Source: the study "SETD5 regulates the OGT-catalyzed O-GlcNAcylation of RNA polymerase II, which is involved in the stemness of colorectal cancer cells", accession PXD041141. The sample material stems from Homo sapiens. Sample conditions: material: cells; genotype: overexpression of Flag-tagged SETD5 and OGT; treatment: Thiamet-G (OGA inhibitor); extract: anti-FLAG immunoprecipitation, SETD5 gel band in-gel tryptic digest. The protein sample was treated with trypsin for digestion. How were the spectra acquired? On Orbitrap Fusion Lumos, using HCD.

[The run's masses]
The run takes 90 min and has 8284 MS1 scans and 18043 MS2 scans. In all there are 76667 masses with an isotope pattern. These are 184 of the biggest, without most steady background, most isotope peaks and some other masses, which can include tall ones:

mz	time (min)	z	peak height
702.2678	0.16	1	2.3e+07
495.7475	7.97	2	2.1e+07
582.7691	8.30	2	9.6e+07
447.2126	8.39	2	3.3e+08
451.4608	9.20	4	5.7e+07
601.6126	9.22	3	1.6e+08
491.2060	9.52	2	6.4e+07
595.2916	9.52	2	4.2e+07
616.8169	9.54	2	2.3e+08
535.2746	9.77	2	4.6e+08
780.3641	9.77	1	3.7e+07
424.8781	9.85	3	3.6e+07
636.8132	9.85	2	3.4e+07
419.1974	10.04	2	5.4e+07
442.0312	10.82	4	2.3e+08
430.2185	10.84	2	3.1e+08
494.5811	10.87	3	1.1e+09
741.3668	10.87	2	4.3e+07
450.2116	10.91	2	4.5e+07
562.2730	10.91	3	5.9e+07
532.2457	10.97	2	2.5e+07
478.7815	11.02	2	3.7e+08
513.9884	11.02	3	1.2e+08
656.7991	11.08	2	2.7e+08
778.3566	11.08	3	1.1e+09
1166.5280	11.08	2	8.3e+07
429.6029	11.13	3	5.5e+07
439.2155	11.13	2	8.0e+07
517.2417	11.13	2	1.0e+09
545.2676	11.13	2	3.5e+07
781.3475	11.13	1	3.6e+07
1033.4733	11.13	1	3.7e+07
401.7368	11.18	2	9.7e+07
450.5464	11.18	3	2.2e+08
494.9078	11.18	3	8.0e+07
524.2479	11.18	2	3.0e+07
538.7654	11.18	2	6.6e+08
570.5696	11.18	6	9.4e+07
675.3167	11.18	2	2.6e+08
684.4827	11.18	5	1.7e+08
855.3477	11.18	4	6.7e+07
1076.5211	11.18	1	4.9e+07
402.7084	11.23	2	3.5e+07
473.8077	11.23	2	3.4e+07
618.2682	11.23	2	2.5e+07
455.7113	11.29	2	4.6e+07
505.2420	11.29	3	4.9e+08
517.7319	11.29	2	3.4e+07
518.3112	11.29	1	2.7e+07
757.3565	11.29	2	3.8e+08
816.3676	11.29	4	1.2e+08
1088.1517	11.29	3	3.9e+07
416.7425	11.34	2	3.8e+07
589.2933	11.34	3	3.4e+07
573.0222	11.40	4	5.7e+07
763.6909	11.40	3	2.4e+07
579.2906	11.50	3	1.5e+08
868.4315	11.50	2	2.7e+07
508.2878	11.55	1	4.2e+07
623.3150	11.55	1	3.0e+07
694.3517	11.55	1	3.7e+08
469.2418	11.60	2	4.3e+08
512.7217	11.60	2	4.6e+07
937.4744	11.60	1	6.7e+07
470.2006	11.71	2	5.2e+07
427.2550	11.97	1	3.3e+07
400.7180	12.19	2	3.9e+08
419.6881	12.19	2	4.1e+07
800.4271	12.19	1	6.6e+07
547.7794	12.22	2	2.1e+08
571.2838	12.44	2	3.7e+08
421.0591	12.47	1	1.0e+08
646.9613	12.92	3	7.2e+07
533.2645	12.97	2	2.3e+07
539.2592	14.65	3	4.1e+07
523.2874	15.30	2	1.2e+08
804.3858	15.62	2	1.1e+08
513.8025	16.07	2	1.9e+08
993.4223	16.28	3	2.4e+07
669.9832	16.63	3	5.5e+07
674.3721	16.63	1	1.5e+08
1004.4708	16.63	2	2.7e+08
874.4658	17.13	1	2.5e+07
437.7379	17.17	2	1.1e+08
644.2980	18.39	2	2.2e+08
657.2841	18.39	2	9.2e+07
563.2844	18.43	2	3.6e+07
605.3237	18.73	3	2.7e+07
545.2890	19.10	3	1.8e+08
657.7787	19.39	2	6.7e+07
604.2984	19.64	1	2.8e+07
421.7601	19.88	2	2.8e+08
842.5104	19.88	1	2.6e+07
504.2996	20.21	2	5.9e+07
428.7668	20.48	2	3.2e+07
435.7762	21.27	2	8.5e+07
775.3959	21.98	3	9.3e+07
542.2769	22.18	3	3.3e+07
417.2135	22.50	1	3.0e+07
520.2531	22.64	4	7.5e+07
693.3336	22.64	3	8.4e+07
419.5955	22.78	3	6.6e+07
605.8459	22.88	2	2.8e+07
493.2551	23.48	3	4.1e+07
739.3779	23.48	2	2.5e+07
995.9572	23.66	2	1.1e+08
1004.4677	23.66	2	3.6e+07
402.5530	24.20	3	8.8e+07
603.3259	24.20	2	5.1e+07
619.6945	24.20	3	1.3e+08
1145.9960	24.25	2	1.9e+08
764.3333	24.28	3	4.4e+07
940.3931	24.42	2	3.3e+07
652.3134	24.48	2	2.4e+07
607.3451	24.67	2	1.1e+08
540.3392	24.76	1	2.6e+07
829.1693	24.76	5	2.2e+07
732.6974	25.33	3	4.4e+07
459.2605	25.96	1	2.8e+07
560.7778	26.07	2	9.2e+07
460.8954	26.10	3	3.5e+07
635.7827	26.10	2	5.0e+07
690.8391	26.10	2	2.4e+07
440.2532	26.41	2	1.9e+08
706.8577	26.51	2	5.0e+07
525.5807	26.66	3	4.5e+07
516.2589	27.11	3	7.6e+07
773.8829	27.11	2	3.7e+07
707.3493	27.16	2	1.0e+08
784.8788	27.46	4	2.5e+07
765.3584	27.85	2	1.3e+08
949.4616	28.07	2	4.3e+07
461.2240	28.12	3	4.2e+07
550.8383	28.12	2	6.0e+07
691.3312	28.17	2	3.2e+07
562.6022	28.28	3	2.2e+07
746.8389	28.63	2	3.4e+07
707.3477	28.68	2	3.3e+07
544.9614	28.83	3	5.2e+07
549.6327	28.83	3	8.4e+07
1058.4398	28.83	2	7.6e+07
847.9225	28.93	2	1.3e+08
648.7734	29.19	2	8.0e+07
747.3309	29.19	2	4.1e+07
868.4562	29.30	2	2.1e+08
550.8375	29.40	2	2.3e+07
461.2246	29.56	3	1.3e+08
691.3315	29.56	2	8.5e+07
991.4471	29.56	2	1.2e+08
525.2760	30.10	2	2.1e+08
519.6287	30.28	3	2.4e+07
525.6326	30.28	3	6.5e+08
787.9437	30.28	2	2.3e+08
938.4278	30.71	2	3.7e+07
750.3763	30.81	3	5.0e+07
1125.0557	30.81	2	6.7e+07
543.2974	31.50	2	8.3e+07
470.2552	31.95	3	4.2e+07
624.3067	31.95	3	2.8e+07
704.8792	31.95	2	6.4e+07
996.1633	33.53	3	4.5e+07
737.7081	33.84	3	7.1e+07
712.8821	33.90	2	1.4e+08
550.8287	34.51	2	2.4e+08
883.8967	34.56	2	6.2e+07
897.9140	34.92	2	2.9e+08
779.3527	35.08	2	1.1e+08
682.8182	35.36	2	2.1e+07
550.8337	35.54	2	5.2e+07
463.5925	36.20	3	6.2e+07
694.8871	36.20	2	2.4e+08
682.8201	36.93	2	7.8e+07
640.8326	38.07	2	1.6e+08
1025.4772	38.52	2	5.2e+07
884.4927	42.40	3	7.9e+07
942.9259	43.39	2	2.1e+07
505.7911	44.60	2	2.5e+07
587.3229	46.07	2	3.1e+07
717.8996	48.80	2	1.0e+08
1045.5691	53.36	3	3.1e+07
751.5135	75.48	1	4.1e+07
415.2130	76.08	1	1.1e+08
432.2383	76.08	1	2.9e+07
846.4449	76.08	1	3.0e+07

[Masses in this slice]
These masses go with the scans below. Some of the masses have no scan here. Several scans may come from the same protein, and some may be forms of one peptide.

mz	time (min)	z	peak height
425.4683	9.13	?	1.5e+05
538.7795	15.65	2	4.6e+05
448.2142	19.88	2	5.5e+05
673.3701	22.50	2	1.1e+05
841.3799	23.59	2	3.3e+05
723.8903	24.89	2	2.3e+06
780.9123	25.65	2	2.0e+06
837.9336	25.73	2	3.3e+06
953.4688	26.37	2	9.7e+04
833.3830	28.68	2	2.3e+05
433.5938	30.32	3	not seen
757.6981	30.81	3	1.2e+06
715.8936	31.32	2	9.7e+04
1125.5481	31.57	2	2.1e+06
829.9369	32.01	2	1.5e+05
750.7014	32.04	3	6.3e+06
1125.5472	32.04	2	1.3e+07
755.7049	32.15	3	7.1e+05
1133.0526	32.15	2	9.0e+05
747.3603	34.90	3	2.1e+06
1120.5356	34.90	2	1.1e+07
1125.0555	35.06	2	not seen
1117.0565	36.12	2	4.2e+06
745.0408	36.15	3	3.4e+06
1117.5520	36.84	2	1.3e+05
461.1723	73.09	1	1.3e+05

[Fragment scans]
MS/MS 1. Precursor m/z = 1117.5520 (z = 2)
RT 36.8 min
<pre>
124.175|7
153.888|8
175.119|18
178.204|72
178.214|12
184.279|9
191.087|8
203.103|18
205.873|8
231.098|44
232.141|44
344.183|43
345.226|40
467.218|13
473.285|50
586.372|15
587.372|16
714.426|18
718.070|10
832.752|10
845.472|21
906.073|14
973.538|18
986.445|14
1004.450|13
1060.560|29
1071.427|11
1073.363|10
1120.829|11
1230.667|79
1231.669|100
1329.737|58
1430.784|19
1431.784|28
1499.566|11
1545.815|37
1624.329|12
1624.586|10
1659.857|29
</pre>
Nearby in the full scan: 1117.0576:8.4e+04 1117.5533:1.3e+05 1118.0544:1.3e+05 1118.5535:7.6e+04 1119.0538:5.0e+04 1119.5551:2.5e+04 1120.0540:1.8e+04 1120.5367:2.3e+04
Peak identities:
y1 +R: 175.119
y2 +G: 232.141
y3 +L: 345.226
y4 +Q: 473.285
y5 +L: 586.372
y6 +Q: 714.426
y7 +M: 845.472
y8 +Q: 973.538
y9 +S: 1060.560
y11 +IG: 1230.667
y12 +V: 1329.737
y13 +T: 1430.784
y14 +N[Deamidated]: 1545.815
y15 +N: 1659.857
b2 +TE: 231.098
b3 +L: 344.183
a2: 203.103
y11 13C: 1231.669
y13 13C: 1431.784
Matches:
1. TELAC[Carbamidomethyl]NN[Deamidated]TVIGSQMQLQLGR: strong
2. TELAC[Carbamidomethyl]N[Deamidated]NTVIGSQMQLQLGR: very weak
Positional isomers that this scan does not fully resolve.

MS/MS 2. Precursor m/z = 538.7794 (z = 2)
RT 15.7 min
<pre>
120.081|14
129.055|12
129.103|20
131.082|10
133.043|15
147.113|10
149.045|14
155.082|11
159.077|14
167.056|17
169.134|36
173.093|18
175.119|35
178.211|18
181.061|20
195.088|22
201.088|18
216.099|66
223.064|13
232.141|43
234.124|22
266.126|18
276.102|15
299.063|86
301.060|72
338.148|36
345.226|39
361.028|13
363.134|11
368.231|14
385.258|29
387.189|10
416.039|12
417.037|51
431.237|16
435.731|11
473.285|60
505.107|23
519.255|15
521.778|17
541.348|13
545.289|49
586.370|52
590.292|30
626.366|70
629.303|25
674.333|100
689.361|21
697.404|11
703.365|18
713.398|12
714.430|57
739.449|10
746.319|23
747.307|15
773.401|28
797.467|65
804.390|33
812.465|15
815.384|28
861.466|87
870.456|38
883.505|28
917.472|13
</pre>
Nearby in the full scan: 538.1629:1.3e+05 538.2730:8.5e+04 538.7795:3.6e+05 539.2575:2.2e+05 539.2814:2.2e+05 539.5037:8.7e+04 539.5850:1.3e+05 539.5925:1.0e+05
Against scan 1, this peptide measures about 1157.55 Da lighter. Shared peaks include scan 1's y1, y2, y3, y4, y5 and y6.
Peak identities:
y1 +R: 175.119
y2 +G: 232.141
y3 +L: 345.226
y4 +Q: 473.285
y5 +L: 586.370
y6 +Q: 714.430
y7 +M[Oxidation]: 861.466
y7²⁺: 431.237
b2 +SQ: 216.099
b3 +M[Oxidation]: 363.134
y6-NH3: 697.404
y7-CH4SO: 797.467
Matches:
1. SQM[Oxidation]QLQLGR: very strong

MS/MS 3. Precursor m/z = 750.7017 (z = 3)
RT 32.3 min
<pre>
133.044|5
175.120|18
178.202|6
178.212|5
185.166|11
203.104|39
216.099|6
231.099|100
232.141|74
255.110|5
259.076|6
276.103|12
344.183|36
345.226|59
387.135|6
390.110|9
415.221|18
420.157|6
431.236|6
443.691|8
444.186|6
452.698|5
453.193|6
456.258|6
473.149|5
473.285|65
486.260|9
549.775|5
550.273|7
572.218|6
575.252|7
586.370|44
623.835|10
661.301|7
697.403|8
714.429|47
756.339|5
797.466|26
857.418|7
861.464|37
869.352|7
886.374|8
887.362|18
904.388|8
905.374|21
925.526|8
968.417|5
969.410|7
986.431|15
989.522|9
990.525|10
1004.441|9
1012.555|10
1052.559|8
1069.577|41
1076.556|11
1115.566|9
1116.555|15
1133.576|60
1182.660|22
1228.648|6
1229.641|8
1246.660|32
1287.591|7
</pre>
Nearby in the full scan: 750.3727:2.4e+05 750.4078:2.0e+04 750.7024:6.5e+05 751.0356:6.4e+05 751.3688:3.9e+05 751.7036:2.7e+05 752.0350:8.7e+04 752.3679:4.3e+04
Compared with scan 1, the neutral mass is about 15.99 Da heavier. Shared peaks include scan 1's b2, b3, y1, y2, y3, y4, y5 and y6. Shifted by that mass: scan 1's y7 to 861.464, y8 to 989.522, y9 to 1076.556, y11 to 1246.660.
Peak identities:
y1 +R: 175.120
y2 +G: 232.141
y3 +L: 345.226
y4 +Q: 473.285
y5 +L: 586.370
y6 +Q: 714.429
y7 +M[Oxidation]: 861.464
y7²⁺: 431.236
y8 +Q: 989.522
y9 +S: 1076.556
y10 +G: 1133.576
y11 +I: 1246.660
y11²⁺: 623.835
b2 +TE: 231.099
b3 +L: 344.183
b4 +A: 415.221
b5 +C[Carbamidomethyl]: 575.252
b8 +N[Deamidated]NT: 905.374
b9 +V: 1004.441
y4-NH3: 456.258
y6-NH3: 697.403
y7-CH4SO: 797.466
y8-CH4SO: 925.526
y9-CH4SO: 1012.555
y10-CH4SO: 1069.577
y10-H2O: 1115.566
y10-NH3: 1116.555
y11-CH4SO: 1182.660
y11-H2O: 1228.648
y11-NH3: 1229.641
b8-H2O: 887.362
b9-H2O: 986.431
a2: 203.104
NT internal: 216.099
QM[Oxidation] internal: 276.103
C[Carbamidomethyl]N[Deamidated]N internal: 390.110
GSQM[Oxidation] internal: 420.157
immonium C(cam): 133.044
y8 13C: 990.525
Matches:
1. TELAC[Carbamidomethyl]N[Deamidated]NTVIGSQM[Oxidation]QLQLGR: weak
2. TELAC[Carbamidomethyl]NN[Deamidated]TVIGSQM[Oxidation]QLQLGR: weak
Positional isomers that this scan does not fully resolve.

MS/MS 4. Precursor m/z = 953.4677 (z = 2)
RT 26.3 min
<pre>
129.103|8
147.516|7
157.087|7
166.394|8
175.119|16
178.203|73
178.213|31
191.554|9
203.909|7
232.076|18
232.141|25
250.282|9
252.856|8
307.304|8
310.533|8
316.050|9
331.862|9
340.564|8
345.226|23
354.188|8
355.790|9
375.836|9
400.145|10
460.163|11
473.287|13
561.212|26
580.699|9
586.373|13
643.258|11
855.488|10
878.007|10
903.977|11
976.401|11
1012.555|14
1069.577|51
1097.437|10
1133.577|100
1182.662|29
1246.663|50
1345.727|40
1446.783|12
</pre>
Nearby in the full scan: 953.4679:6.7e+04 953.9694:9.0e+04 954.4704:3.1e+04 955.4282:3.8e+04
Against scan 2, the neutral mass is about 829.38 Da heavier. Shared peaks include scan 2's y1, y2, y3, y4 and y5.
Peak identities:
y1 +R: 175.119
y2 +G: 232.141
y3 +L: 345.226
y4 +Q: 473.287
y5 +L: 586.373
y10: 1133.577
y11 +I: 1246.663
y12 +V: 1345.727
y13 +T: 1446.783
b2 +AC[Carbamidomethyl]: 232.076
b4 +NN: 460.163
b5 +T: 561.212
y9-CH4SO: 1012.555
y10-CH4SO: 1069.577
y11-CH4SO: 1182.662
b6-NH3: 643.258
Matches:
1. AC[Carbamidomethyl]NNTVIGSQM[Oxidation]QLQLGR: very strong

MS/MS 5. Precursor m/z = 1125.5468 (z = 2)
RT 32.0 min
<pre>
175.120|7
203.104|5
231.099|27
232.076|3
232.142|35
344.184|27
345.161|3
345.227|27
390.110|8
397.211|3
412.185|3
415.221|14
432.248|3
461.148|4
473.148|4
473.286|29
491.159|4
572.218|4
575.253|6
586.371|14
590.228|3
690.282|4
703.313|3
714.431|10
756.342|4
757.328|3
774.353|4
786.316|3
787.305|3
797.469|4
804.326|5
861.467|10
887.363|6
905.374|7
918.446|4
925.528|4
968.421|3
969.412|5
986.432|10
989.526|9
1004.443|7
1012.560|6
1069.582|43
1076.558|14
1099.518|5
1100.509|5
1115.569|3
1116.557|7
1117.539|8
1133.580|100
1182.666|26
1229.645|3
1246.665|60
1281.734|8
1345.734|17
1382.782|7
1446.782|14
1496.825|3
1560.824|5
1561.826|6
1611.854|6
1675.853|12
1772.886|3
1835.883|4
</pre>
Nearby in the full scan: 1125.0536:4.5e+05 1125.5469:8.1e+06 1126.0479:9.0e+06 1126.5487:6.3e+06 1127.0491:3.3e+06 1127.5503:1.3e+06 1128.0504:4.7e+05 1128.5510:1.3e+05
Relative to scan 1, the neutral mass is about 15.99 Da heavier. Shared peaks include scan 1's b2, b3, y1, y2, y3, y4, y5 and y6. Moved by the same mass: scan 1's y7 to 861.467, y8 to 989.526, y9 to 1076.558, y11 to 1246.665, y12 to 1345.734.
Peak identities:
y1 +R: 175.120
y2 +G: 232.142
y3 +L: 345.227
y4 +Q: 473.286
y5 +L: 586.371
y6 +Q: 714.431
y7 +M[Oxidation]: 861.467
y8 +Q: 989.526
y9 +S: 1076.558
y10 +G: 1133.580
y11 +I: 1246.665
y12 +V: 1345.734
y13 +T: 1446.782
y14 +N: 1560.824
y15 +N[Deamidated]: 1675.853
y16 +C[Carbamidomethyl]: 1835.883
y16²⁺: 918.446
b2 +TE: 231.099
b3 +L: 344.184
b4 +A: 415.221
b5 +C[Carbamidomethyl]: 575.253
b6 +N[Deamidated]: 690.282
b7 +N: 804.326
b8 +T: 905.374
b9 +V: 1004.443
y7-CH4SO: 797.469
y8-CH4SO: 925.528
y9-CH4SO: 1012.560
y10-CH4SO: 1069.582
y10-H2O: 1115.569
y11-CH4SO: 1182.666
y11-NH3: 1229.645
y12-CH4SO: 1281.734
y13-CH4SO: 1382.782
y14-CH4SO: 1496.825
y15-CH4SO: 1611.854
b4-H2O: 397.211
b7-H2O: 786.316
b7-NH3: 787.305
b8-H2O: 887.363
b9-H2O: 986.432
b10-H2O: 1099.518
b10-NH3: 1100.509
a2: 203.104
prec-H2O²⁺: 1116.557
AC[Carbamidomethyl] internal: 232.076
LAC[Carbamidomethyl] internal: 345.161
C[Carbamidomethyl]N[Deamidated]N internal: 390.110
AC[Carbamidomethyl]N[Deamidated]N internal: 461.148
C[Carbamidomethyl]N[Deamidated]NT internal: 491.159
y14 13C: 1561.826
Matches:
1. TELAC[Carbamidomethyl]N[Deamidated]NTVIGSQM[Oxidation]QLQLGR: strong
2. TELAC[Carbamidomethyl]NN[Deamidated]TVIGSQM[Oxidation]QLQLGR: very weak
Positional isomers that this scan does not fully resolve.

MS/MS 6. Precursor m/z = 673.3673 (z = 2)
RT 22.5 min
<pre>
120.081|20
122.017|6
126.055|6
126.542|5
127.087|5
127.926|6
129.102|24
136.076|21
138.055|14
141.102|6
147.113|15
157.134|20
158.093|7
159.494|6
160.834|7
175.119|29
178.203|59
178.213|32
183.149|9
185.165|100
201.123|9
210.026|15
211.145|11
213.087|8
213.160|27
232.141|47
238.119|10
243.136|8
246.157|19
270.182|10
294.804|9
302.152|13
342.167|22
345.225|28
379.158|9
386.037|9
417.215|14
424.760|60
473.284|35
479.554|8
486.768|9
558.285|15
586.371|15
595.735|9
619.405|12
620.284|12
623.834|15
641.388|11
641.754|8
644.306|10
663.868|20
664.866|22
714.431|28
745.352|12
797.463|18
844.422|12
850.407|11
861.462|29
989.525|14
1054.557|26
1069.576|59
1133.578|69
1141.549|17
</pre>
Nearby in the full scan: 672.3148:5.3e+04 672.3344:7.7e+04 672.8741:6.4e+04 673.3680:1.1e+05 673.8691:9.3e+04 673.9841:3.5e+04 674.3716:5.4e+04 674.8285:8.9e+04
Relative to scan 2, the neutral mass is about 269.18 Da heavier. Recurring here: that scan's y1, y2, y3, y4, y5, y6 and y7.
Peak identities:
y1 +R: 175.119
y2 +G: 232.141
y3 +L: 345.225
y4 +Q: 473.284
y5 +L: 586.371
y6 +Q: 714.431
y7 +M[Oxidation]: 861.462
y8 +Q: 989.525
y10 +GS: 1133.578
y11²⁺ +I: 623.834
b2 +VI: 213.160
b3 +G: 270.182
y1-NH3: 158.093
y7-CH4SO: 797.463
y10-CH4SO: 1069.576
y10-H2O²⁺: 558.285
a2: 185.165
Matches:
1. VIGSQM[Oxidation]QLQLGR: very strong

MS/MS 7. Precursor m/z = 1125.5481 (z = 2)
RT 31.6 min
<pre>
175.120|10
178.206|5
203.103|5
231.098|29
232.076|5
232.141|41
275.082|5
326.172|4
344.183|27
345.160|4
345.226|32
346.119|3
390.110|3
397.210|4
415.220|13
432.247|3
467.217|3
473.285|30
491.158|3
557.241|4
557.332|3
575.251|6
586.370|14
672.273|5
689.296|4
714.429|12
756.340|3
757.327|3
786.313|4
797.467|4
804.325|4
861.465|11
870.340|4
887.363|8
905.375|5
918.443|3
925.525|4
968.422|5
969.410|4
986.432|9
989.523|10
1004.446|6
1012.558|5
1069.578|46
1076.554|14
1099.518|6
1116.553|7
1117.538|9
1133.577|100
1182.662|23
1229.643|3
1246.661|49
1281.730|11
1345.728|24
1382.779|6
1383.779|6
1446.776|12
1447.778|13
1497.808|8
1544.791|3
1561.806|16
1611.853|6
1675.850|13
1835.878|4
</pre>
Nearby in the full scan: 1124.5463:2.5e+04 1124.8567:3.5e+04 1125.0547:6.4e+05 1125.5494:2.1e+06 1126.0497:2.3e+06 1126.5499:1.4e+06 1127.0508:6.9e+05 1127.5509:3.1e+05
The same precursor as scan 5 and at about the same time. A modification may sit on another residue here, which would move the fragments between the two sites. Recurring here: that scan's y9, y10, y11, y12, y13, y15, y16 and y16²⁺.
Peak identities:
y1 +R: 175.120
y2 +G: 232.141
y3 +L: 345.226
y4 +Q: 473.285
y5 +L: 586.370
y6 +Q: 714.429
y7 +M[Oxidation]: 861.465
y8 +Q: 989.523
y9 +S: 1076.554
y10 +G: 1133.577
y11 +I: 1246.661
y12 +V: 1345.728
y13 +T: 1446.776
y14 +N[Deamidated]: 1561.806
y15 +N: 1675.850
y16 +C[Carbamidomethyl]: 1835.878
y16²⁺: 918.443
b2 +TE: 231.098
b3 +L: 344.183
b4 +A: 415.220
b5 +C[Carbamidomethyl]: 575.251
b6 +N: 689.296
b7 +N[Deamidated]: 804.325
b8 +T: 905.375
b9 +V: 1004.446
y7-CH4SO: 797.467
y8-CH4SO: 925.525
y9-CH4SO: 1012.558
y10-CH4SO: 1069.578
y11-CH4SO: 1182.662
y11-NH3: 1229.643
y12-CH4SO: 1281.730
y13-CH4SO: 1382.779
y14-CH4SO: 1497.808
y14-NH3: 1544.791
y15-CH4SO: 1611.853
b3-H2O: 326.172
b4-H2O: 397.210
b5-H2O: 557.241
b6-NH3: 672.273
b7-H2O: 786.313
b8-H2O: 887.363
b9-H2O: 986.432
b10-H2O: 1099.518
a2: 203.103
prec-H2O²⁺: 1116.553
AC[Carbamidomethyl] internal: 232.076
C[Carbamidomethyl]N internal: 275.082
LAC[Carbamidomethyl] internal: 345.160
AC[Carbamidomethyl]N internal: 346.119
C[Carbamidomethyl]NN[Deamidated] internal: 390.110
C[Carbamidomethyl]NN[Deamidated]T internal: 491.158
y13-CH4SO 13C: 1383.779
y13 13C: 1447.778
Matches:
1. TELAC[Carbamidomethyl]NN[Deamidated]TVIGSQM[Oxidation]QLQLGR: very strong

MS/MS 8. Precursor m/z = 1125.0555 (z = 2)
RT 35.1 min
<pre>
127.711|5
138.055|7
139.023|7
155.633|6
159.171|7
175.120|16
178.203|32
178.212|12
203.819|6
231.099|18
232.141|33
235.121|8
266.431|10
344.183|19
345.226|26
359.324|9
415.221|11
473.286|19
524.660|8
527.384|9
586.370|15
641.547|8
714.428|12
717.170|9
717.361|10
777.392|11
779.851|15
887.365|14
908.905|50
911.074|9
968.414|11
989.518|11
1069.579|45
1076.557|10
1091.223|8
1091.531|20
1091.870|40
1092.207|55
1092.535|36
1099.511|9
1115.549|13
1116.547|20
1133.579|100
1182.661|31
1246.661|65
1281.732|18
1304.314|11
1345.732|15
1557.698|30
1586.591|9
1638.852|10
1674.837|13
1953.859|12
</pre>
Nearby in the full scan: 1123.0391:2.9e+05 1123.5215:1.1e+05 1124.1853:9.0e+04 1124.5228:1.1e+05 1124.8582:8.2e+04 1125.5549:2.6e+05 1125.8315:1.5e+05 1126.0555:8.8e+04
Compared with scan 5, this peptide measures about 0.98 Da lighter. Shared peaks include scan 5's y4, y5, y6, y8, y9, y10, y11 and y12.
Peak identities:
y1 +R: 175.120
y2 +G: 232.141
y3 +L: 345.226
y4 +Q: 473.286
y5 +L: 586.370
y6 +Q: 714.428
y8 +QM[Oxidation]: 989.518
y9 +S: 1076.557
y10 +G: 1133.579
y11 +I: 1246.661
y12 +V: 1345.732
b2 +TE: 231.099
b3 +L: 344.183
b4 +A: 415.221
b10: 1116.547
y10-CH4SO: 1069.579
y11-CH4SO: 1182.661
y12-CH4SO: 1281.732
b8-NH3: 887.365
b10-NH3: 1099.511
Matches:
1. TELAC[Carbamidomethyl]NNTVIGSQM[Oxidation]QLQLGR: very strong

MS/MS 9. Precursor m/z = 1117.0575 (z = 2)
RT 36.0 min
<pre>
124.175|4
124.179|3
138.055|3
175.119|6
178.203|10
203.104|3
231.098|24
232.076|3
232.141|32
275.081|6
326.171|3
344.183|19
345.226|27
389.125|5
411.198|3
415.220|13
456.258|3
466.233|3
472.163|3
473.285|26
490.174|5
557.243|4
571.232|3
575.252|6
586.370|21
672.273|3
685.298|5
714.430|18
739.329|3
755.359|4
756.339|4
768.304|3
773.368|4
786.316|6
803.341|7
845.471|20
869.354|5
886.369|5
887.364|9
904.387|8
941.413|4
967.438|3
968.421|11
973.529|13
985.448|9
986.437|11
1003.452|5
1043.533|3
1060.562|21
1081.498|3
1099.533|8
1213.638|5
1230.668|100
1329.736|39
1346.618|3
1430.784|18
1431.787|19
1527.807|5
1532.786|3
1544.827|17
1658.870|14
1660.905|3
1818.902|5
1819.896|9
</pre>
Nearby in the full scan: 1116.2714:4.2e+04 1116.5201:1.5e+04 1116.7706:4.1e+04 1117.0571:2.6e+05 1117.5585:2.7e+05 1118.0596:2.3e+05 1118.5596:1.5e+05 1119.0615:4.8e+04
Relative to scan 1, this peptide measures about 0.99 Da lighter. The peaks in common include scan 1's y5, y6, y7, y8, y9, y11, y12 and y13. Moved by the same mass: that scan's y14 to 1544.827, y15 to 1658.870.
Peak identities:
y1 +R: 175.119
y2 +G: 232.141
y3 +L: 345.226
y4 +Q: 473.285
y5 +L: 586.370
y6 +Q: 714.430
y7 +M: 845.471
y8 +Q: 973.529
y9 +S: 1060.562
y11 +IG: 1230.668
y12 +V: 1329.736
y13 +T: 1430.784
y14 +N: 1544.827
y15 +N: 1658.870
y16 +C[Carbamidomethyl]: 1818.902
b2 +TE: 231.098
b3 +L: 344.183
b4 +A: 415.220
b5 +C[Carbamidomethyl]: 575.252
b7 +NN: 803.341
b8 +T: 904.387
b9 +V: 1003.452
y4-NH3: 456.258
y9-NH3: 1043.533
y11-NH3: 1213.638
y14-NH3: 1527.807
b3-H2O: 326.171
b5-H2O: 557.243
b6-NH3: 672.273
b7-NH3: 786.316
b8-H2O: 886.369
b8-NH3: 887.364
b9-H2O: 985.448
b9-NH3: 986.437
a2: 203.104
AC[Carbamidomethyl] internal: 232.076
C[Carbamidomethyl]N internal: 275.081
C[Carbamidomethyl]NN internal: 389.125
C[Carbamidomethyl]NNT internal: 490.174
y13 13C: 1431.787
y16 13C: 1819.896
Matches:
1. TELAC[Carbamidomethyl]NNTVIGSQMQLQLGR: very strong

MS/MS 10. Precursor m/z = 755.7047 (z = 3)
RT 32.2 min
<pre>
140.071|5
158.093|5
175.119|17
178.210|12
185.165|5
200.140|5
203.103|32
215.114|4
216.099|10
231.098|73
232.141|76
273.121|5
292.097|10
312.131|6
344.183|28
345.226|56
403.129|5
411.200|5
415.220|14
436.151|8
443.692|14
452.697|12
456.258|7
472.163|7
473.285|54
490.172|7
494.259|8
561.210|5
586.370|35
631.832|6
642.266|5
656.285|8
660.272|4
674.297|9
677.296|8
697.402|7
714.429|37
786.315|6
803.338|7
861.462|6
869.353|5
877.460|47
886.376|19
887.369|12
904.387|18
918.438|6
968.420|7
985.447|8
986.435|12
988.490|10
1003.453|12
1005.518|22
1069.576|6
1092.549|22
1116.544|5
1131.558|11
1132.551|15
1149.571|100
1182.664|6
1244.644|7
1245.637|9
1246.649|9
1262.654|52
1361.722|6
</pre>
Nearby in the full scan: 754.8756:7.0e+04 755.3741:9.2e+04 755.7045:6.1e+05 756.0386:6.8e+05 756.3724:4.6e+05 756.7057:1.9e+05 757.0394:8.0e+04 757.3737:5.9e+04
Relative to scan 9, this peptide measures about 31.99 Da heavier. Shared peaks include scan 9's b8, b9, y1, y2, y3, y4, y5 and y6. Shifted by that mass: that scan's y7 to 877.460, y8 to 1005.518, y9 to 1092.549, y11 to 1262.654, y12 to 1361.722.
Peak identities:
y1 +R: 175.119
y2 +G: 232.141
y3 +L: 345.226
y4 +Q: 473.285
y5 +L: 586.370
y6 +Q: 714.429
y7 +M[Dioxidation]: 877.460
y8 +Q: 1005.518
y9 +S: 1092.549
y10 +G: 1149.571
y11 +I: 1262.654
y11²⁺: 631.832
y12 +V: 1361.722
b2 +TE: 231.098
b3 +L: 344.183
b4 +A: 415.220
b7 +C[Carbamidomethyl]NN: 803.338
b8 +T: 904.387
b9 +V: 1003.453
b10 +I: 1116.544
y1-NH3: 158.093
y2-NH3: 215.114
y4-NH3: 456.258
y6-NH3: 697.402
y8-NH3: 988.490
y10-H2O: 1131.558
y10-NH3: 1132.551
y11-H2O: 1244.644
y11-NH3: 1245.637
b7-NH3: 786.315
b8-H2O: 886.376
b9-H2O: 985.447
b9-NH3: 986.435
a2: 203.103
NT internal: 216.099
GSQ internal: 273.121
QM[Dioxidation] internal: 292.097
GSQM[Dioxidation] internal: 436.151
C[Carbamidomethyl]NNT internal: 490.172
y11-NH3 13C: 1246.649
Matches:
1. TELAC[Carbamidomethyl]NNTVIGSQM[Dioxidation]QLQLGR: strong

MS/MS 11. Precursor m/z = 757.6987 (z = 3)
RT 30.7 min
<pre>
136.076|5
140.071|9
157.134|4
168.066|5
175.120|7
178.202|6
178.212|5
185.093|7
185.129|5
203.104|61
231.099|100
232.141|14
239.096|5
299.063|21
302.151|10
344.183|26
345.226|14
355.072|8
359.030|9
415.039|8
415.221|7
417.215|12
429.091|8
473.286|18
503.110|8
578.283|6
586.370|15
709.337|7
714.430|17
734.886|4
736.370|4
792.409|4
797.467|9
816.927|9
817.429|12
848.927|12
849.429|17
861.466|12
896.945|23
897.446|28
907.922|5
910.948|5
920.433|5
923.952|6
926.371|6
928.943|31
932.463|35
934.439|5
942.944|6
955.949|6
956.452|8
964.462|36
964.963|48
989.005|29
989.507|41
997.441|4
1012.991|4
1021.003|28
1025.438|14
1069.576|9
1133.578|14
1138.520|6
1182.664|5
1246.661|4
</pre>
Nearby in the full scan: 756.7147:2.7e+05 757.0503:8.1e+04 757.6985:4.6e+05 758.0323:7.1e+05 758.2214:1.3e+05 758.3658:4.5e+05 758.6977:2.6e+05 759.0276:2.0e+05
Peak identities: none
Matches: unidentified

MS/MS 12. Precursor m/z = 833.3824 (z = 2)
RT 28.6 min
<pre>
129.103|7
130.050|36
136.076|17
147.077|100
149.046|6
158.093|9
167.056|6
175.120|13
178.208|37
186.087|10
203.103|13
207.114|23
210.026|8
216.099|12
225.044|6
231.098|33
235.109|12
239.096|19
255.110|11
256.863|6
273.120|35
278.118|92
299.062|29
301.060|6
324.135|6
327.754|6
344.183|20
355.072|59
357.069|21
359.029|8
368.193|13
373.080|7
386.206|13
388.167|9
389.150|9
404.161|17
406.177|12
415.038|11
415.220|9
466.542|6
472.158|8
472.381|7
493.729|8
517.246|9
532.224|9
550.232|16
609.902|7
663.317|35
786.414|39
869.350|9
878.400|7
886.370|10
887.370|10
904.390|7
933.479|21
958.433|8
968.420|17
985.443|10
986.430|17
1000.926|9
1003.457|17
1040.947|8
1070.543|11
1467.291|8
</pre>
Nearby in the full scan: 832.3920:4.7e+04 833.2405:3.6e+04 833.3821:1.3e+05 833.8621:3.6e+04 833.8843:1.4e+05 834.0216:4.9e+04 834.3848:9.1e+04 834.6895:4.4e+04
Against scan 9, this peptide measures about 567.35 Da lighter. Recurring here: scan 9's b2, b3, b4, b8 and b9. Moved by the same mass: that scan's y6 to 147.077 (y1 here), y7 to 278.118 (y2 here), y8 to 406.177 (y3 here), y11 to 663.317 (y6 here).
Peak identities:
y1 +Q: 147.077
y2 +M: 278.118
y3 +Q: 406.177
y5 +GS: 550.232
y6 +I: 663.317
b2 +TE: 231.098
b3 +L: 344.183
b4 +A: 415.220
b8: 904.390
b9 +V: 1003.457
y1-NH3: 130.050
y3-H2O: 388.167
y3-NH3: 389.150
y5-H2O: 532.224
b8-H2O: 886.370
b9-H2O: 985.443
b9-NH3: 986.430
a2: 203.103
NT internal: 216.099
GSQ-H2O internal: 255.110
GSQ internal: 273.120
IGSQ internal: 386.206
GSQM internal: 404.161
b8-H2O 13C: 887.370
Matches:
1. TELAC[Carbamidomethyl]NNTVIGSQMQ: very strong

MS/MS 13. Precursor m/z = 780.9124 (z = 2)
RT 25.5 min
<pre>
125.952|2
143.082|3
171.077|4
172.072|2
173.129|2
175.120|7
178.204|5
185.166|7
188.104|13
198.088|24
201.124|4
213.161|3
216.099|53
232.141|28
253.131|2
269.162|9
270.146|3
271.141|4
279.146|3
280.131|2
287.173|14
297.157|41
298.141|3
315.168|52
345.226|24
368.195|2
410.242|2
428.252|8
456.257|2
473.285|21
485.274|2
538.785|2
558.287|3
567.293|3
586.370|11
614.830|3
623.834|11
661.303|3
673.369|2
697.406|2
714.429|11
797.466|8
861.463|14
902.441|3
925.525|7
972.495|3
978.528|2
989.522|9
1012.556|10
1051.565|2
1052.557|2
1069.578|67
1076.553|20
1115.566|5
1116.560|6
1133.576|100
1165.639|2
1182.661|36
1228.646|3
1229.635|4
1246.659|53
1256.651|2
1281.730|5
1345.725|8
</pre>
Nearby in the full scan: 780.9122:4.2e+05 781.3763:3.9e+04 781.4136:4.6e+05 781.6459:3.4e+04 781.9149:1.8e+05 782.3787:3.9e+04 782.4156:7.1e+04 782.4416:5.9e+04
Relative to scan 6, this peptide measures about 215.09 Da heavier. The peaks in common include scan 6's y3, y4, y5, y6, y7, y8, y10 and y11²⁺. Shifted by that mass: that scan's b2 to 428.252 (b4 here), b3 to 485.274 (b5 here).
Peak identities:
y1 +R: 175.120
y2 +G: 232.141
y3 +L: 345.226
y4 +Q: 473.285
y5 +L: 586.370
y6 +Q: 714.429
y7 +M[Oxidation]: 861.463
y8 +Q: 989.522
y9 +S: 1076.553
y9²⁺: 538.785
y10 +G: 1133.576
y10²⁺: 567.293
y11 +I: 1246.659
y11²⁺: 623.834
y12 +V: 1345.725
y12²⁺: 673.369
b2 +NT: 216.099
b3 +V: 315.168
b4 +I: 428.252
b5 +G: 485.274
y4-NH3: 456.257
y6-NH3: 697.406
y7-CH4SO: 797.466
y8-CH4SO: 925.525
y8-NH3: 972.495
y9-CH4SO: 1012.556
y10-CH4SO: 1069.578
y10-H2O: 1115.566
y10-NH3: 1116.560
y10-H2O²⁺: 558.287
y11-CH4SO: 1182.661
y11-H2O: 1228.646
y11-NH3: 1229.635
y11-H2O²⁺: 614.830
y12-CH4SO: 1281.730
b2-H2O: 198.088
b3-H2O: 297.157
b3-NH3: 298.141
b4-H2O: 410.242
a2: 188.104
a3: 287.173
TV-CO internal: 173.129
VI-CO internal: 185.166
TV internal: 201.124
VI internal: 213.161
Matches:
1. NTVIGSQM[Oxidation]QLQLGR: very strong

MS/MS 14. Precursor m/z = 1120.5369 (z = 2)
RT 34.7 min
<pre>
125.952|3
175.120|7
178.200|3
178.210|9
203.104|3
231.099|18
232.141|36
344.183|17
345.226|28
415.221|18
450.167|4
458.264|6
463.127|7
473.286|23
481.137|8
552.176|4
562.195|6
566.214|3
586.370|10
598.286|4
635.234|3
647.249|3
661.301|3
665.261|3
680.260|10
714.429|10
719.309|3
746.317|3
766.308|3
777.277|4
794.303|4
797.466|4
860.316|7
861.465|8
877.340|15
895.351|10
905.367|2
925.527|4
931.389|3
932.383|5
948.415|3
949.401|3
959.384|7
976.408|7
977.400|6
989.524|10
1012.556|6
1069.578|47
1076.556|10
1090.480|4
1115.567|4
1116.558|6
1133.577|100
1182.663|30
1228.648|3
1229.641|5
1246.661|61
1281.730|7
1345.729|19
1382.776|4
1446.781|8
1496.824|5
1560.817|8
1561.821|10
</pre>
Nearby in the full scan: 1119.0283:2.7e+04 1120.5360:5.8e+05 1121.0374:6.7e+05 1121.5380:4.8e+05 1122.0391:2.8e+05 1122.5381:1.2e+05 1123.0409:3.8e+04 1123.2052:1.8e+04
Against scan 8, this peptide measures about 9.04 Da lighter. The peaks in common include scan 8's y4, y5, y6, y8, y9, y10, y11 and y12.
Peak identities:
y1 +R: 175.120
y2 +G: 232.141
y3 +L: 345.226
y4 +Q: 473.286
y5 +L: 586.370
y6 +Q: 714.429
y7 +M[Oxidation]: 861.465
y8 +Q: 989.524
y9 +S: 1076.556
y10 +G: 1133.577
y11 +I: 1246.661
y12 +V: 1345.729
y13 +T: 1446.781
y14 +N: 1560.817
b2 +TE: 231.099
b3 +L: 344.183
b4 +A: 415.221
b5 +C[Trioxidation]: 566.214
b6 +N: 680.260
b7 +N: 794.303
b8 +T: 895.351
y7-CH4SO: 797.466
y8-CH4SO: 925.527
y9-CH4SO: 1012.556
y10-CH4SO: 1069.578
y10-H2O: 1115.567
y10-NH3: 1116.558
y11-CH4SO: 1182.663
y11-H2O: 1228.648
y11-NH3: 1229.641
y12-CH4SO: 1281.730
y13-CH4SO: 1382.776
y14-CH4SO: 1496.824
b7-NH3: 777.277
b8-H2O: 877.340
b9-H2O: 976.408
b9-NH3: 977.400
b10-NH3: 1090.480
a2: 203.104
a7: 766.308
LAC[Trioxidation]N internal: 450.167
C[Trioxidation]NNT internal: 481.137
y14 13C: 1561.821
Matches:
1. TELAC[Trioxidation]NNTVIGSQM[Oxidation]QLQLGR: strong

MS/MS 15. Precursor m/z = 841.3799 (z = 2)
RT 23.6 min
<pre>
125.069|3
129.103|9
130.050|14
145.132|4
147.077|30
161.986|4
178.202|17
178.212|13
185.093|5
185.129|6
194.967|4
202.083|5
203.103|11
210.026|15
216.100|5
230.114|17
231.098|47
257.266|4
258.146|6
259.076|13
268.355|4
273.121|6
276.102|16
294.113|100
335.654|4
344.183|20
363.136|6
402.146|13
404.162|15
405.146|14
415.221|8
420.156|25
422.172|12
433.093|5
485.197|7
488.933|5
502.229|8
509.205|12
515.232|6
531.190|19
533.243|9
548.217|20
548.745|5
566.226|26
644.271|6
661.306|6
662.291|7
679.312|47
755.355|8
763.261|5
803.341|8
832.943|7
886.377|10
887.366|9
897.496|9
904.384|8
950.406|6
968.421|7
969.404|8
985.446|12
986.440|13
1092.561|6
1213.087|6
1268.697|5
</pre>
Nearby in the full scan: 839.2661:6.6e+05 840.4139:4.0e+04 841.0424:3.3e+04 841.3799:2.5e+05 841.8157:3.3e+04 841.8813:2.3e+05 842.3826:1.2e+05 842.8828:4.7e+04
Relative to scan 12, this peptide measures about 16.00 Da heavier. The peaks in common include scan 12's b2, b3, b4, b8 and y1. Shifted by that mass: scan 12's y2 to 294.113, y3 to 422.172, y5 to 566.226, y6 to 679.312.
Peak identities:
y1 +Q: 147.077
y2 +M[Oxidation]: 294.113
y3 +Q: 422.172
y4 +S: 509.205
y5 +G: 566.226
y6 +I: 679.312
b2 +TE: 231.098
b3 +L: 344.183
b4 +A: 415.221
b7 +C[Carbamidomethyl]NN: 803.341
b8 +T: 904.384
y1-NH3: 130.050
y2-CH4SO: 230.114
y2-H2O: 276.102
y3-H2O: 404.162
y3-NH3: 405.146
y5-CH4SO: 502.229
y5-H2O: 548.217
y6-H2O: 661.306
y6-NH3: 662.291
b8-H2O: 886.377
b8-NH3: 887.366
b9-H2O: 985.446
a2: 203.103
LA internal: 185.129
NT internal: 216.100
IGS internal: 258.146
GSQ internal: 273.121
SQM[Oxidation] internal: 363.136
GSQM[Oxidation] internal: 420.156
b9-H2O 13C: 986.440
Matches:
1. TELAC[Carbamidomethyl]NNTVIGSQM[Oxidation]Q: very strong

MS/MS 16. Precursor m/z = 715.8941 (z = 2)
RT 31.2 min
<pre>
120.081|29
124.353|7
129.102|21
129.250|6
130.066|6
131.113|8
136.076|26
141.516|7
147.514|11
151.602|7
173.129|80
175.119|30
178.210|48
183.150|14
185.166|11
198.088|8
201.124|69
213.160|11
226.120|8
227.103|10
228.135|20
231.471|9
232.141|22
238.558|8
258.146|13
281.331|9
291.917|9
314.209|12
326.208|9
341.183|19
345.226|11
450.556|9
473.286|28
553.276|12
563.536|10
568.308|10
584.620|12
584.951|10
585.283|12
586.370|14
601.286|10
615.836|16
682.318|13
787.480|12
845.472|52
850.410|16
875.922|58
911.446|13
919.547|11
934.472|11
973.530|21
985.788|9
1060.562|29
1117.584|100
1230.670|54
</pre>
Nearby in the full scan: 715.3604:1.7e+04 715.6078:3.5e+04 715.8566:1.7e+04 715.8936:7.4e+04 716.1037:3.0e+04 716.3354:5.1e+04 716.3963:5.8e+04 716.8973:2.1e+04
Against scan 9, this peptide measures about 802.33 Da lighter. The peaks in common include scan 9's y2, y3, y4, y5, y7, y8, y9 and y11. Moved by the same mass: scan 9's b9 to 201.124 (b2 here).
Peak identities:
y1 +R: 175.119
y2 +G: 232.141
y3 +L: 345.226
y4 +Q: 473.286
y5 +L: 586.370
y7 +MQ: 845.472
y8 +Q: 973.530
y9 +S: 1060.562
y10 +G: 1117.584
y11 +I: 1230.670
y11²⁺: 615.836
b2 +TV: 201.124
b3 +I: 314.209
b6-H2O: 568.308
a2: 173.129
VI-CO internal: 185.166
VI internal: 213.160
IGS internal: 258.146
Matches:
1. TVIGSQMQLQLGR: very strong

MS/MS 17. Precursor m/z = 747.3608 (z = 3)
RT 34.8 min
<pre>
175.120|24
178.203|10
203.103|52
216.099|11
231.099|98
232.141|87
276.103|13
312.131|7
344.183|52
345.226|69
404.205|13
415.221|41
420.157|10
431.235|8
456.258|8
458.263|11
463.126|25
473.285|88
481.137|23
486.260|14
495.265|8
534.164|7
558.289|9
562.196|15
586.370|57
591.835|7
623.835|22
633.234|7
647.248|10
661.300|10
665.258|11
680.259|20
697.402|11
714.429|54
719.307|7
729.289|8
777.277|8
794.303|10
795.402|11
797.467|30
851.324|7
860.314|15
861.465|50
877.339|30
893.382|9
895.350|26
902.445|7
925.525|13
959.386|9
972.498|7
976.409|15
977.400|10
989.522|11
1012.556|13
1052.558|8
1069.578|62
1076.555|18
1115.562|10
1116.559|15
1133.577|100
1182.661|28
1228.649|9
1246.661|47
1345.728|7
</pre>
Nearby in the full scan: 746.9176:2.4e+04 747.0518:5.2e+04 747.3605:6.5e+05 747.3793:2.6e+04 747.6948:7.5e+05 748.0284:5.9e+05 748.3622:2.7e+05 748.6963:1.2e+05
Same neutral mass as scan 14, in a different charge state and at about the same time. The peaks in common include scan 14's y5, y6, y7, y8, y9, y10, y11 and y12.
Peak identities:
y1 +R: 175.120
y2 +G: 232.141
y3 +L: 345.226
y4 +Q: 473.285
y5 +L: 586.370
y6 +Q: 714.429
y7 +M[Oxidation]: 861.465
y7²⁺: 431.235
y8 +Q: 989.522
y8²⁺: 495.265
y9 +S: 1076.555
y10 +G: 1133.577
y11 +I: 1246.661
y11²⁺: 623.835
y12 +V: 1345.728
b2 +TE: 231.099
b3 +L: 344.183
b4 +A: 415.221
b6 +C[Trioxidation]N: 680.259
b7 +N: 794.303
b8 +T: 895.350
y4-NH3: 456.258
y6-NH3: 697.402
y7-CH4SO: 797.467
y8-CH4SO: 925.525
y8-NH3: 972.498
y9-CH4SO: 1012.556
y10-CH4SO: 1069.578
y10-H2O: 1115.562
y10-NH3: 1116.559
y10-H2O²⁺: 558.289
y11-CH4SO: 1182.661
y11-H2O: 1228.649
y11-CH4SO²⁺: 591.835
b7-NH3: 777.277
b8-H2O: 877.339
b9-H2O: 976.409
b9-NH3: 977.400
a2: 203.103
NT internal: 216.099
QM[Oxidation] internal: 276.103
GSQM[Oxidation] internal: 420.157
C[Trioxidation]NNT internal: 481.137
Matches:
1. TELAC[Trioxidation]NNTVIGSQM[Oxidation]QLQLGR: strong

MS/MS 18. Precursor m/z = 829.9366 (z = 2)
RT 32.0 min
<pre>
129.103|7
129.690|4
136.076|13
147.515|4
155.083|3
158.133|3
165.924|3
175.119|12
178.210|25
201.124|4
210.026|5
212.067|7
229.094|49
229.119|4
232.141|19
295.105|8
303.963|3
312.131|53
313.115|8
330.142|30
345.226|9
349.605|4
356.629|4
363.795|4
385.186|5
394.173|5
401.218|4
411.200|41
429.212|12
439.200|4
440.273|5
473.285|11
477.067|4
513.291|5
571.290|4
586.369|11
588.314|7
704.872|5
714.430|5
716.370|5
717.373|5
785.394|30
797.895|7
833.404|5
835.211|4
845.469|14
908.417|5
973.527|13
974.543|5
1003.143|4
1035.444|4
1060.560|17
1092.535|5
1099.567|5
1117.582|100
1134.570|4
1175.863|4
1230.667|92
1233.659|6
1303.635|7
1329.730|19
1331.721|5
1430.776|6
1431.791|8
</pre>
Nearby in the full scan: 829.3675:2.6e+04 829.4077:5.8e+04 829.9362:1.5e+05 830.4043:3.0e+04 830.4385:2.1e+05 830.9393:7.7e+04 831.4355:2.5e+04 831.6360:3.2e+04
Compared with scan 16, this peptide measures about 228.09 Da heavier. Shared peaks include that scan's y3, y4, y5, y7, y8, y9, y10 and y11. Shifted by that mass: that scan's b2 to 429.212 (b4 here).
Peak identities:
y1 +R: 175.119
y2 +G: 232.141
y3 +L: 345.226
y4 +Q: 473.285
y5 +L: 586.369
y6 +Q: 714.430
y7 +M: 845.469
y8 +Q: 973.527
y9 +S: 1060.560
y10 +G: 1117.582
y11 +I: 1230.667
y12 +V: 1329.730
y13 +T: 1430.776
b2 +NN: 229.094
b3 +T: 330.142
b4 +V: 429.212
y10-H2O: 1099.567
b2-NH3: 212.067
b3-H2O: 312.131
b3-NH3: 313.115
b4-H2O: 411.200
a4: 401.218
TV internal: 201.124
y13 13C: 1431.791
Matches:
1. NNTVIGSQMQLQLGR: very strong

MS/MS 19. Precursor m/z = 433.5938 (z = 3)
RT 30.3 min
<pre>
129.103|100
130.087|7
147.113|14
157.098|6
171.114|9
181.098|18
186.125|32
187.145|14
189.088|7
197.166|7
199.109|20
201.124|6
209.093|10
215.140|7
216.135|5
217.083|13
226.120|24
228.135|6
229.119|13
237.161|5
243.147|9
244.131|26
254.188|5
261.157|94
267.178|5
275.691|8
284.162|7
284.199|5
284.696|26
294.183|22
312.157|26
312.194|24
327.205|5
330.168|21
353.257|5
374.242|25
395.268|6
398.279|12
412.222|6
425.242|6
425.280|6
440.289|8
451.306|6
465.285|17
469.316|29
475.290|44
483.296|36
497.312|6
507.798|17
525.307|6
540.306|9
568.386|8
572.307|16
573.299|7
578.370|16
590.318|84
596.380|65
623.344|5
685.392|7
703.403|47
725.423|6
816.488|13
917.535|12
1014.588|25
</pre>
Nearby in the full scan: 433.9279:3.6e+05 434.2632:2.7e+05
Peak identities:
y1 +K: 147.113
y2 +N: 261.157
y3 +I: 374.242
y4 +T: 475.290
y5 +D: 590.318
y6 +L: 703.403
y7 +I: 816.488
y8 +T: 917.535
y9 +P: 1014.588
y9²⁺: 507.798
b2 +VG: 157.098
b5 +KPT: 483.296
b6 +I: 596.380
y1-NH3: 130.087
y2-H2O: 243.147
y2-NH3: 244.131
y5-H2O: 572.307
y6-H2O: 685.392
b5-H2O: 465.285
b6-H2O: 578.370
a2: 129.103
a6: 568.386
PT-CO internal: 171.114
PT-H2O internal: 181.098
GK internal: 186.125
TI-CO internal: 187.145
DT-CO internal: 189.088
PT internal: 199.109
LD-CO internal: 201.124
TI internal: 215.140
DT internal: 217.083
IN internal: 228.135
LD internal: 229.119
PTI-H2O internal: 294.183
LDT-H2O internal: 312.157
PTI internal: 312.194
KPT internal: 327.205
LDT internal: 330.168
PTIL internal: 425.280
KPTI internal: 440.289
PTILD internal: 540.306
Matches:
1. VGKPTILDTINK: very strong

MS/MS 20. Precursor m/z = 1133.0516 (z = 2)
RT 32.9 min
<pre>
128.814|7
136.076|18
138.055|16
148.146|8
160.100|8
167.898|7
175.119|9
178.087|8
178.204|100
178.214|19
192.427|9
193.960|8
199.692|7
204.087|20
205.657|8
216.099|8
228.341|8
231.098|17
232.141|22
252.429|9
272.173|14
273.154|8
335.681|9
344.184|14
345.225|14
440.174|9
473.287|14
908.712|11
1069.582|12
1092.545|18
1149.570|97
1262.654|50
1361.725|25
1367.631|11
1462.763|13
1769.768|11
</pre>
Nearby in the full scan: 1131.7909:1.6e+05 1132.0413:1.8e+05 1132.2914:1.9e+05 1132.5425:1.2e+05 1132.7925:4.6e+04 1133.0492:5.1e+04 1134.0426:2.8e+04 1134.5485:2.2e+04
Same neutral mass as scan 10, in a different charge state. Recurring here: scan 10's y1, y2, y3, y4, y9, y10, y11 and y12.
Peak identities:
y1 +R: 175.119
y2 +G: 232.141
y3 +L: 345.225
y4 +Q: 473.287
y9: 1092.545
y10 +G: 1149.570
y11 +I: 1262.654
y12 +V: 1361.725
y13 +T: 1462.763
b2 +TE: 231.098
b3 +L: 344.184
NT internal: 216.099
Matches:
1. TELAC[Carbamidomethyl]NNTVIGSQM[Dioxidation]QLQLGR: strong

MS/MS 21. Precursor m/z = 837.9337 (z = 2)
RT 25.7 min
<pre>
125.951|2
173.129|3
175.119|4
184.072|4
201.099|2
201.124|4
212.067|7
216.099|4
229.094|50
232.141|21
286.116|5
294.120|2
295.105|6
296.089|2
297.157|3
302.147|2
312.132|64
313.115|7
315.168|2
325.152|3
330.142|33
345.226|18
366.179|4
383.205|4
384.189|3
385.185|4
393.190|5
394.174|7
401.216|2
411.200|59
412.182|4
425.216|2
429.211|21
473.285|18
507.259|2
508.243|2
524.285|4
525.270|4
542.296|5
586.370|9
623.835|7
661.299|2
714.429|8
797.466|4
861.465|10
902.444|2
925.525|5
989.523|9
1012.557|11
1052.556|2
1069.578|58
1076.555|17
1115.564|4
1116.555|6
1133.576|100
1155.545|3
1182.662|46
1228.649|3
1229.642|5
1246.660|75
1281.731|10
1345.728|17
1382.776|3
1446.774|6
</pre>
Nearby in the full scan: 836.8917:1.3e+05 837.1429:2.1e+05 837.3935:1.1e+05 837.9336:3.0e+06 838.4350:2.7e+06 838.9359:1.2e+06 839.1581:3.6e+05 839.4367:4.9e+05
Against scan 18, this peptide measures about 15.99 Da heavier. Recurring here: scan 18's b3, b4, y1, y2, y3, y4, y5 and y6. Moved by the same mass: scan 18's y7 to 861.465, y8 to 989.523, y9 to 1076.555, y10 to 1133.576, y11 to 1246.660.
Peak identities:
y1 +R: 175.119
y2 +G: 232.141
y3 +L: 345.226
y4 +Q: 473.285
y5 +L: 586.370
y6 +Q: 714.429
y7 +M[Oxidation]: 861.465
y8 +Q: 989.523
y9 +S: 1076.555
y10 +G: 1133.576
y11 +I: 1246.660
y11²⁺: 623.835
y12 +V: 1345.728
y13 +T: 1446.774
b2 +NN: 229.094
b3 +T: 330.142
b4 +V: 429.211
b5 +I: 542.296
y7-CH4SO: 797.466
y8-CH4SO: 925.525
y9-CH4SO: 1012.557
y10-CH4SO: 1069.578
y10-H2O: 1115.564
y10-NH3: 1116.555
y11-CH4SO: 1182.662
y11-H2O: 1228.649
y11-NH3: 1229.642
y12-CH4SO: 1281.731
y13-CH4SO: 1382.776
b2-NH3: 212.067
b3-H2O: 312.132
b3-NH3: 313.115
b4-H2O: 411.200
b4-NH3: 412.182
b5-H2O: 524.285
b5-NH3: 525.270
a2: 201.099
a3: 302.147
a4: 401.216
TV-CO internal: 173.129
TV internal: 201.124
NT internal: 216.099
NTV-H2O internal: 297.157
NTV internal: 315.168
Matches:
1. NNTVIGSQM[Oxidation]QLQLGR: very strong

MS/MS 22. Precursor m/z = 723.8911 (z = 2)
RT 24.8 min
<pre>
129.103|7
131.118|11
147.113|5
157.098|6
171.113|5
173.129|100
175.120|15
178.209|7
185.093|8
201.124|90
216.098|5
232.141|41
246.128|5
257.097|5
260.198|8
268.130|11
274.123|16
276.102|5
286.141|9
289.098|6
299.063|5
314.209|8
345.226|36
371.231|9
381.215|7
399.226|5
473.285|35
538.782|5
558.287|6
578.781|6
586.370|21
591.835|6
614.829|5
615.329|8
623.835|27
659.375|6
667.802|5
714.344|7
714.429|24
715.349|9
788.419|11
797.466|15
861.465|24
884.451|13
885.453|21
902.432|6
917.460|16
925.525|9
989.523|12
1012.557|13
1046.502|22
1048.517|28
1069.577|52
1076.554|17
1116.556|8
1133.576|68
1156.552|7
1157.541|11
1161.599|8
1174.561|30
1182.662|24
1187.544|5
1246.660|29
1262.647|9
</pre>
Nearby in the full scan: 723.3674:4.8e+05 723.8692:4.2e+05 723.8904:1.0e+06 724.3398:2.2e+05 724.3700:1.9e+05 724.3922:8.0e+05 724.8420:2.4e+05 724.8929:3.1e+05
Relative to scan 16, the neutral mass is about 15.99 Da heavier. The peaks in common include scan 16's b2, b3, y1, y2, y3, y4 and y5. Shifted by that mass: that scan's y7 to 861.465, y8 to 989.523, y9 to 1076.554, y10 to 1133.576, y11 to 1246.660.
Peak identities:
y1 +R: 175.120
y2 +G: 232.141
y3 +L: 345.226
y4 +Q: 473.285
y5 +L: 586.370
y6 +Q: 714.429
y7 +M[Oxidation]: 861.465
y8 +Q: 989.523
y9 +S: 1076.554
y9²⁺: 538.782
y10 +G: 1133.576
y11 +I: 1246.660
y11²⁺: 623.835
b2 +TV: 201.124
b3 +I: 314.209
b4 +G: 371.231
y7-CH4SO: 797.466
y8-CH4SO: 925.525
y9-CH4SO: 1012.557
y10-CH4SO: 1069.577
y10-NH3: 1116.556
y10-H2O²⁺: 558.287
y11-CH4SO: 1182.662
y11-CH4SO²⁺: 591.835
y11-H2O²⁺: 614.829
b7-H2O: 715.349
a2: 173.129
IG internal: 171.113
SQ internal: 216.098
QM[Oxidation] internal: 276.102
Matches:
1. TVIGSQM[Oxidation]QLQLGR: very strong

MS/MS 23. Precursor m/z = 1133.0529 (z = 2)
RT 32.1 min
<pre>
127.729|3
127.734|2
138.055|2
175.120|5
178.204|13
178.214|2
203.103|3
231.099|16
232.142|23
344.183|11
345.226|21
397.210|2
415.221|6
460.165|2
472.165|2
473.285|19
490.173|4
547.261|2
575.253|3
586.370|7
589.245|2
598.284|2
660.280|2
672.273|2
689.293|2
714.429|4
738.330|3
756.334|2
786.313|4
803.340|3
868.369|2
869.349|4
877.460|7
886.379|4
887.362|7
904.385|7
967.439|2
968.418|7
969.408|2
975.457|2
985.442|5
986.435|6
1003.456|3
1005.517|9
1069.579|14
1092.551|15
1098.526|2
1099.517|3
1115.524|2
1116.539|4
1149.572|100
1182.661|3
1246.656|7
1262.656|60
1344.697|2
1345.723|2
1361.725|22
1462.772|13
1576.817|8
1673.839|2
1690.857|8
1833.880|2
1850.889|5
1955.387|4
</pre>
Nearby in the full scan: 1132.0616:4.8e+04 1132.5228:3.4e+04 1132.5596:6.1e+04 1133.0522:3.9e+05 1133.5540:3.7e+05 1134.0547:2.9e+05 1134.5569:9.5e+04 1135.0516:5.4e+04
Same neutral mass as scan 10, at another charge and at about the same time. The peaks in common include scan 10's y5, y6, y7, y8, y9, y10, y11 and y12.
Peak identities:
y1 +R: 175.120
y2 +G: 232.142
y3 +L: 345.226
y4 +Q: 473.285
y5 +L: 586.370
y6 +Q: 714.429
y7 +M[Dioxidation]: 877.460
y8 +Q: 1005.517
y9 +S: 1092.551
y10 +G: 1149.572
y11 +I: 1262.656
y12 +V: 1361.725
y13 +T: 1462.772
y14 +N: 1576.817
y15 +N: 1690.857
y16 +C[Carbamidomethyl]: 1850.889
b2 +TE: 231.099
b3 +L: 344.183
b4 +A: 415.221
b5 +C[Carbamidomethyl]: 575.253
b6 +N: 689.293
b7 +N: 803.340
b8 +T: 904.385
b9 +V: 1003.456
b10 +I: 1116.539
y12-NH3: 1344.697
y15-NH3: 1673.839
y16-NH3: 1833.880
b4-H2O: 397.210
b6-NH3: 672.273
b7-NH3: 786.313
b8-H2O: 886.379
b8-NH3: 887.362
b9-H2O: 985.442
b9-NH3: 986.435
b10-H2O: 1098.526
b10-NH3: 1099.517
a2: 203.103
a9: 975.457
AC[Carbamidomethyl]NN internal: 460.165
C[Carbamidomethyl]NNT internal: 490.173
Matches:
1. TELAC[Carbamidomethyl]NNTVIGSQM[Dioxidation]QLQLGR: strong

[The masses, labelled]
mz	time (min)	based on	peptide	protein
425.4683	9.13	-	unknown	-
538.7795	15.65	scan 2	SQM[Oxidation]QLQLGR	SETD5
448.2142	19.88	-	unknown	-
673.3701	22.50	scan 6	VIGSQM[Oxidation]QLQLGR	SETD5
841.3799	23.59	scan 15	TELAC[Carbamidomethyl]NNTVIGSQM[Oxidation]Q	SETD5
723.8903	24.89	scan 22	TVIGSQM[Oxidation]QLQLGR	SETD5
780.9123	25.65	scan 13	NTVIGSQM[Oxidation]QLQLGR	SETD5
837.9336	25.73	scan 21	NNTVIGSQM[Oxidation]QLQLGR	SETD5
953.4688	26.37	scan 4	AC[Carbamidomethyl]NNTVIGSQM[Oxidation]QLQLGR	SETD5
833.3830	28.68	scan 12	TELAC[Carbamidomethyl]NNTVIGSQMQ	SETD5
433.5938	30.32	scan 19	VGKPTILDTINK	SETD5
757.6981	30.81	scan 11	unknown	-
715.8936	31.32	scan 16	TVIGSQMQLQLGR	SETD5
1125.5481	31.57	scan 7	TELAC[Carbamidomethyl]NN[Deamidated]TVIGSQM[Oxidation]QLQLGR	SETD5
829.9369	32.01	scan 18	NNTVIGSQMQLQLGR	SETD5
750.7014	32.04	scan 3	TELAC[Carbamidomethyl]N[Deamidated]NTVIGSQM[Oxidation]QLQLGR (site uncertain)	SETD5
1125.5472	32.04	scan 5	TELAC[Carbamidomethyl]N[Deamidated]NTVIGSQM[Oxidation]QLQLGR (site uncertain)	SETD5
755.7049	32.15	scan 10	TELAC[Carbamidomethyl]NNTVIGSQM[Dioxidation]QLQLGR	SETD5
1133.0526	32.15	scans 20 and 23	TELAC[Carbamidomethyl]NNTVIGSQM[Dioxidation]QLQLGR	SETD5
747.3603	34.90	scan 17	TELAC[Trioxidation]NNTVIGSQM[Oxidation]QLQLGR	SETD5
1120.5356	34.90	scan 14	TELAC[Trioxidation]NNTVIGSQM[Oxidation]QLQLGR	SETD5
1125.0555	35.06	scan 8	TELAC[Carbamidomethyl]NNTVIGSQM[Oxidation]QLQLGR	SETD5
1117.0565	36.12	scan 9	TELAC[Carbamidomethyl]NNTVIGSQMQLQLGR	SETD5
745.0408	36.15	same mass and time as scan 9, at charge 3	TELAC[Carbamidomethyl]NNTVIGSQMQLQLGR	SETD5
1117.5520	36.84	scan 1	TELAC[Carbamidomethyl]NN[Deamidated]TVIGSQMQLQLGR (site uncertain)	SETD5
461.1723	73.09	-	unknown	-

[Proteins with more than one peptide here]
- Scans 1, 2, 3, 4, 5, 6, 7, 8, 9, 10, 12, 13, 14, 15, 16, 17, 18, 19, 20, 21, 22 and 23: 9 peptides of Histone-lysine N-methyltransferase SETD5 (SETD5, Q9C0A6). These scans cover residues 244-275 of its 1442 residues.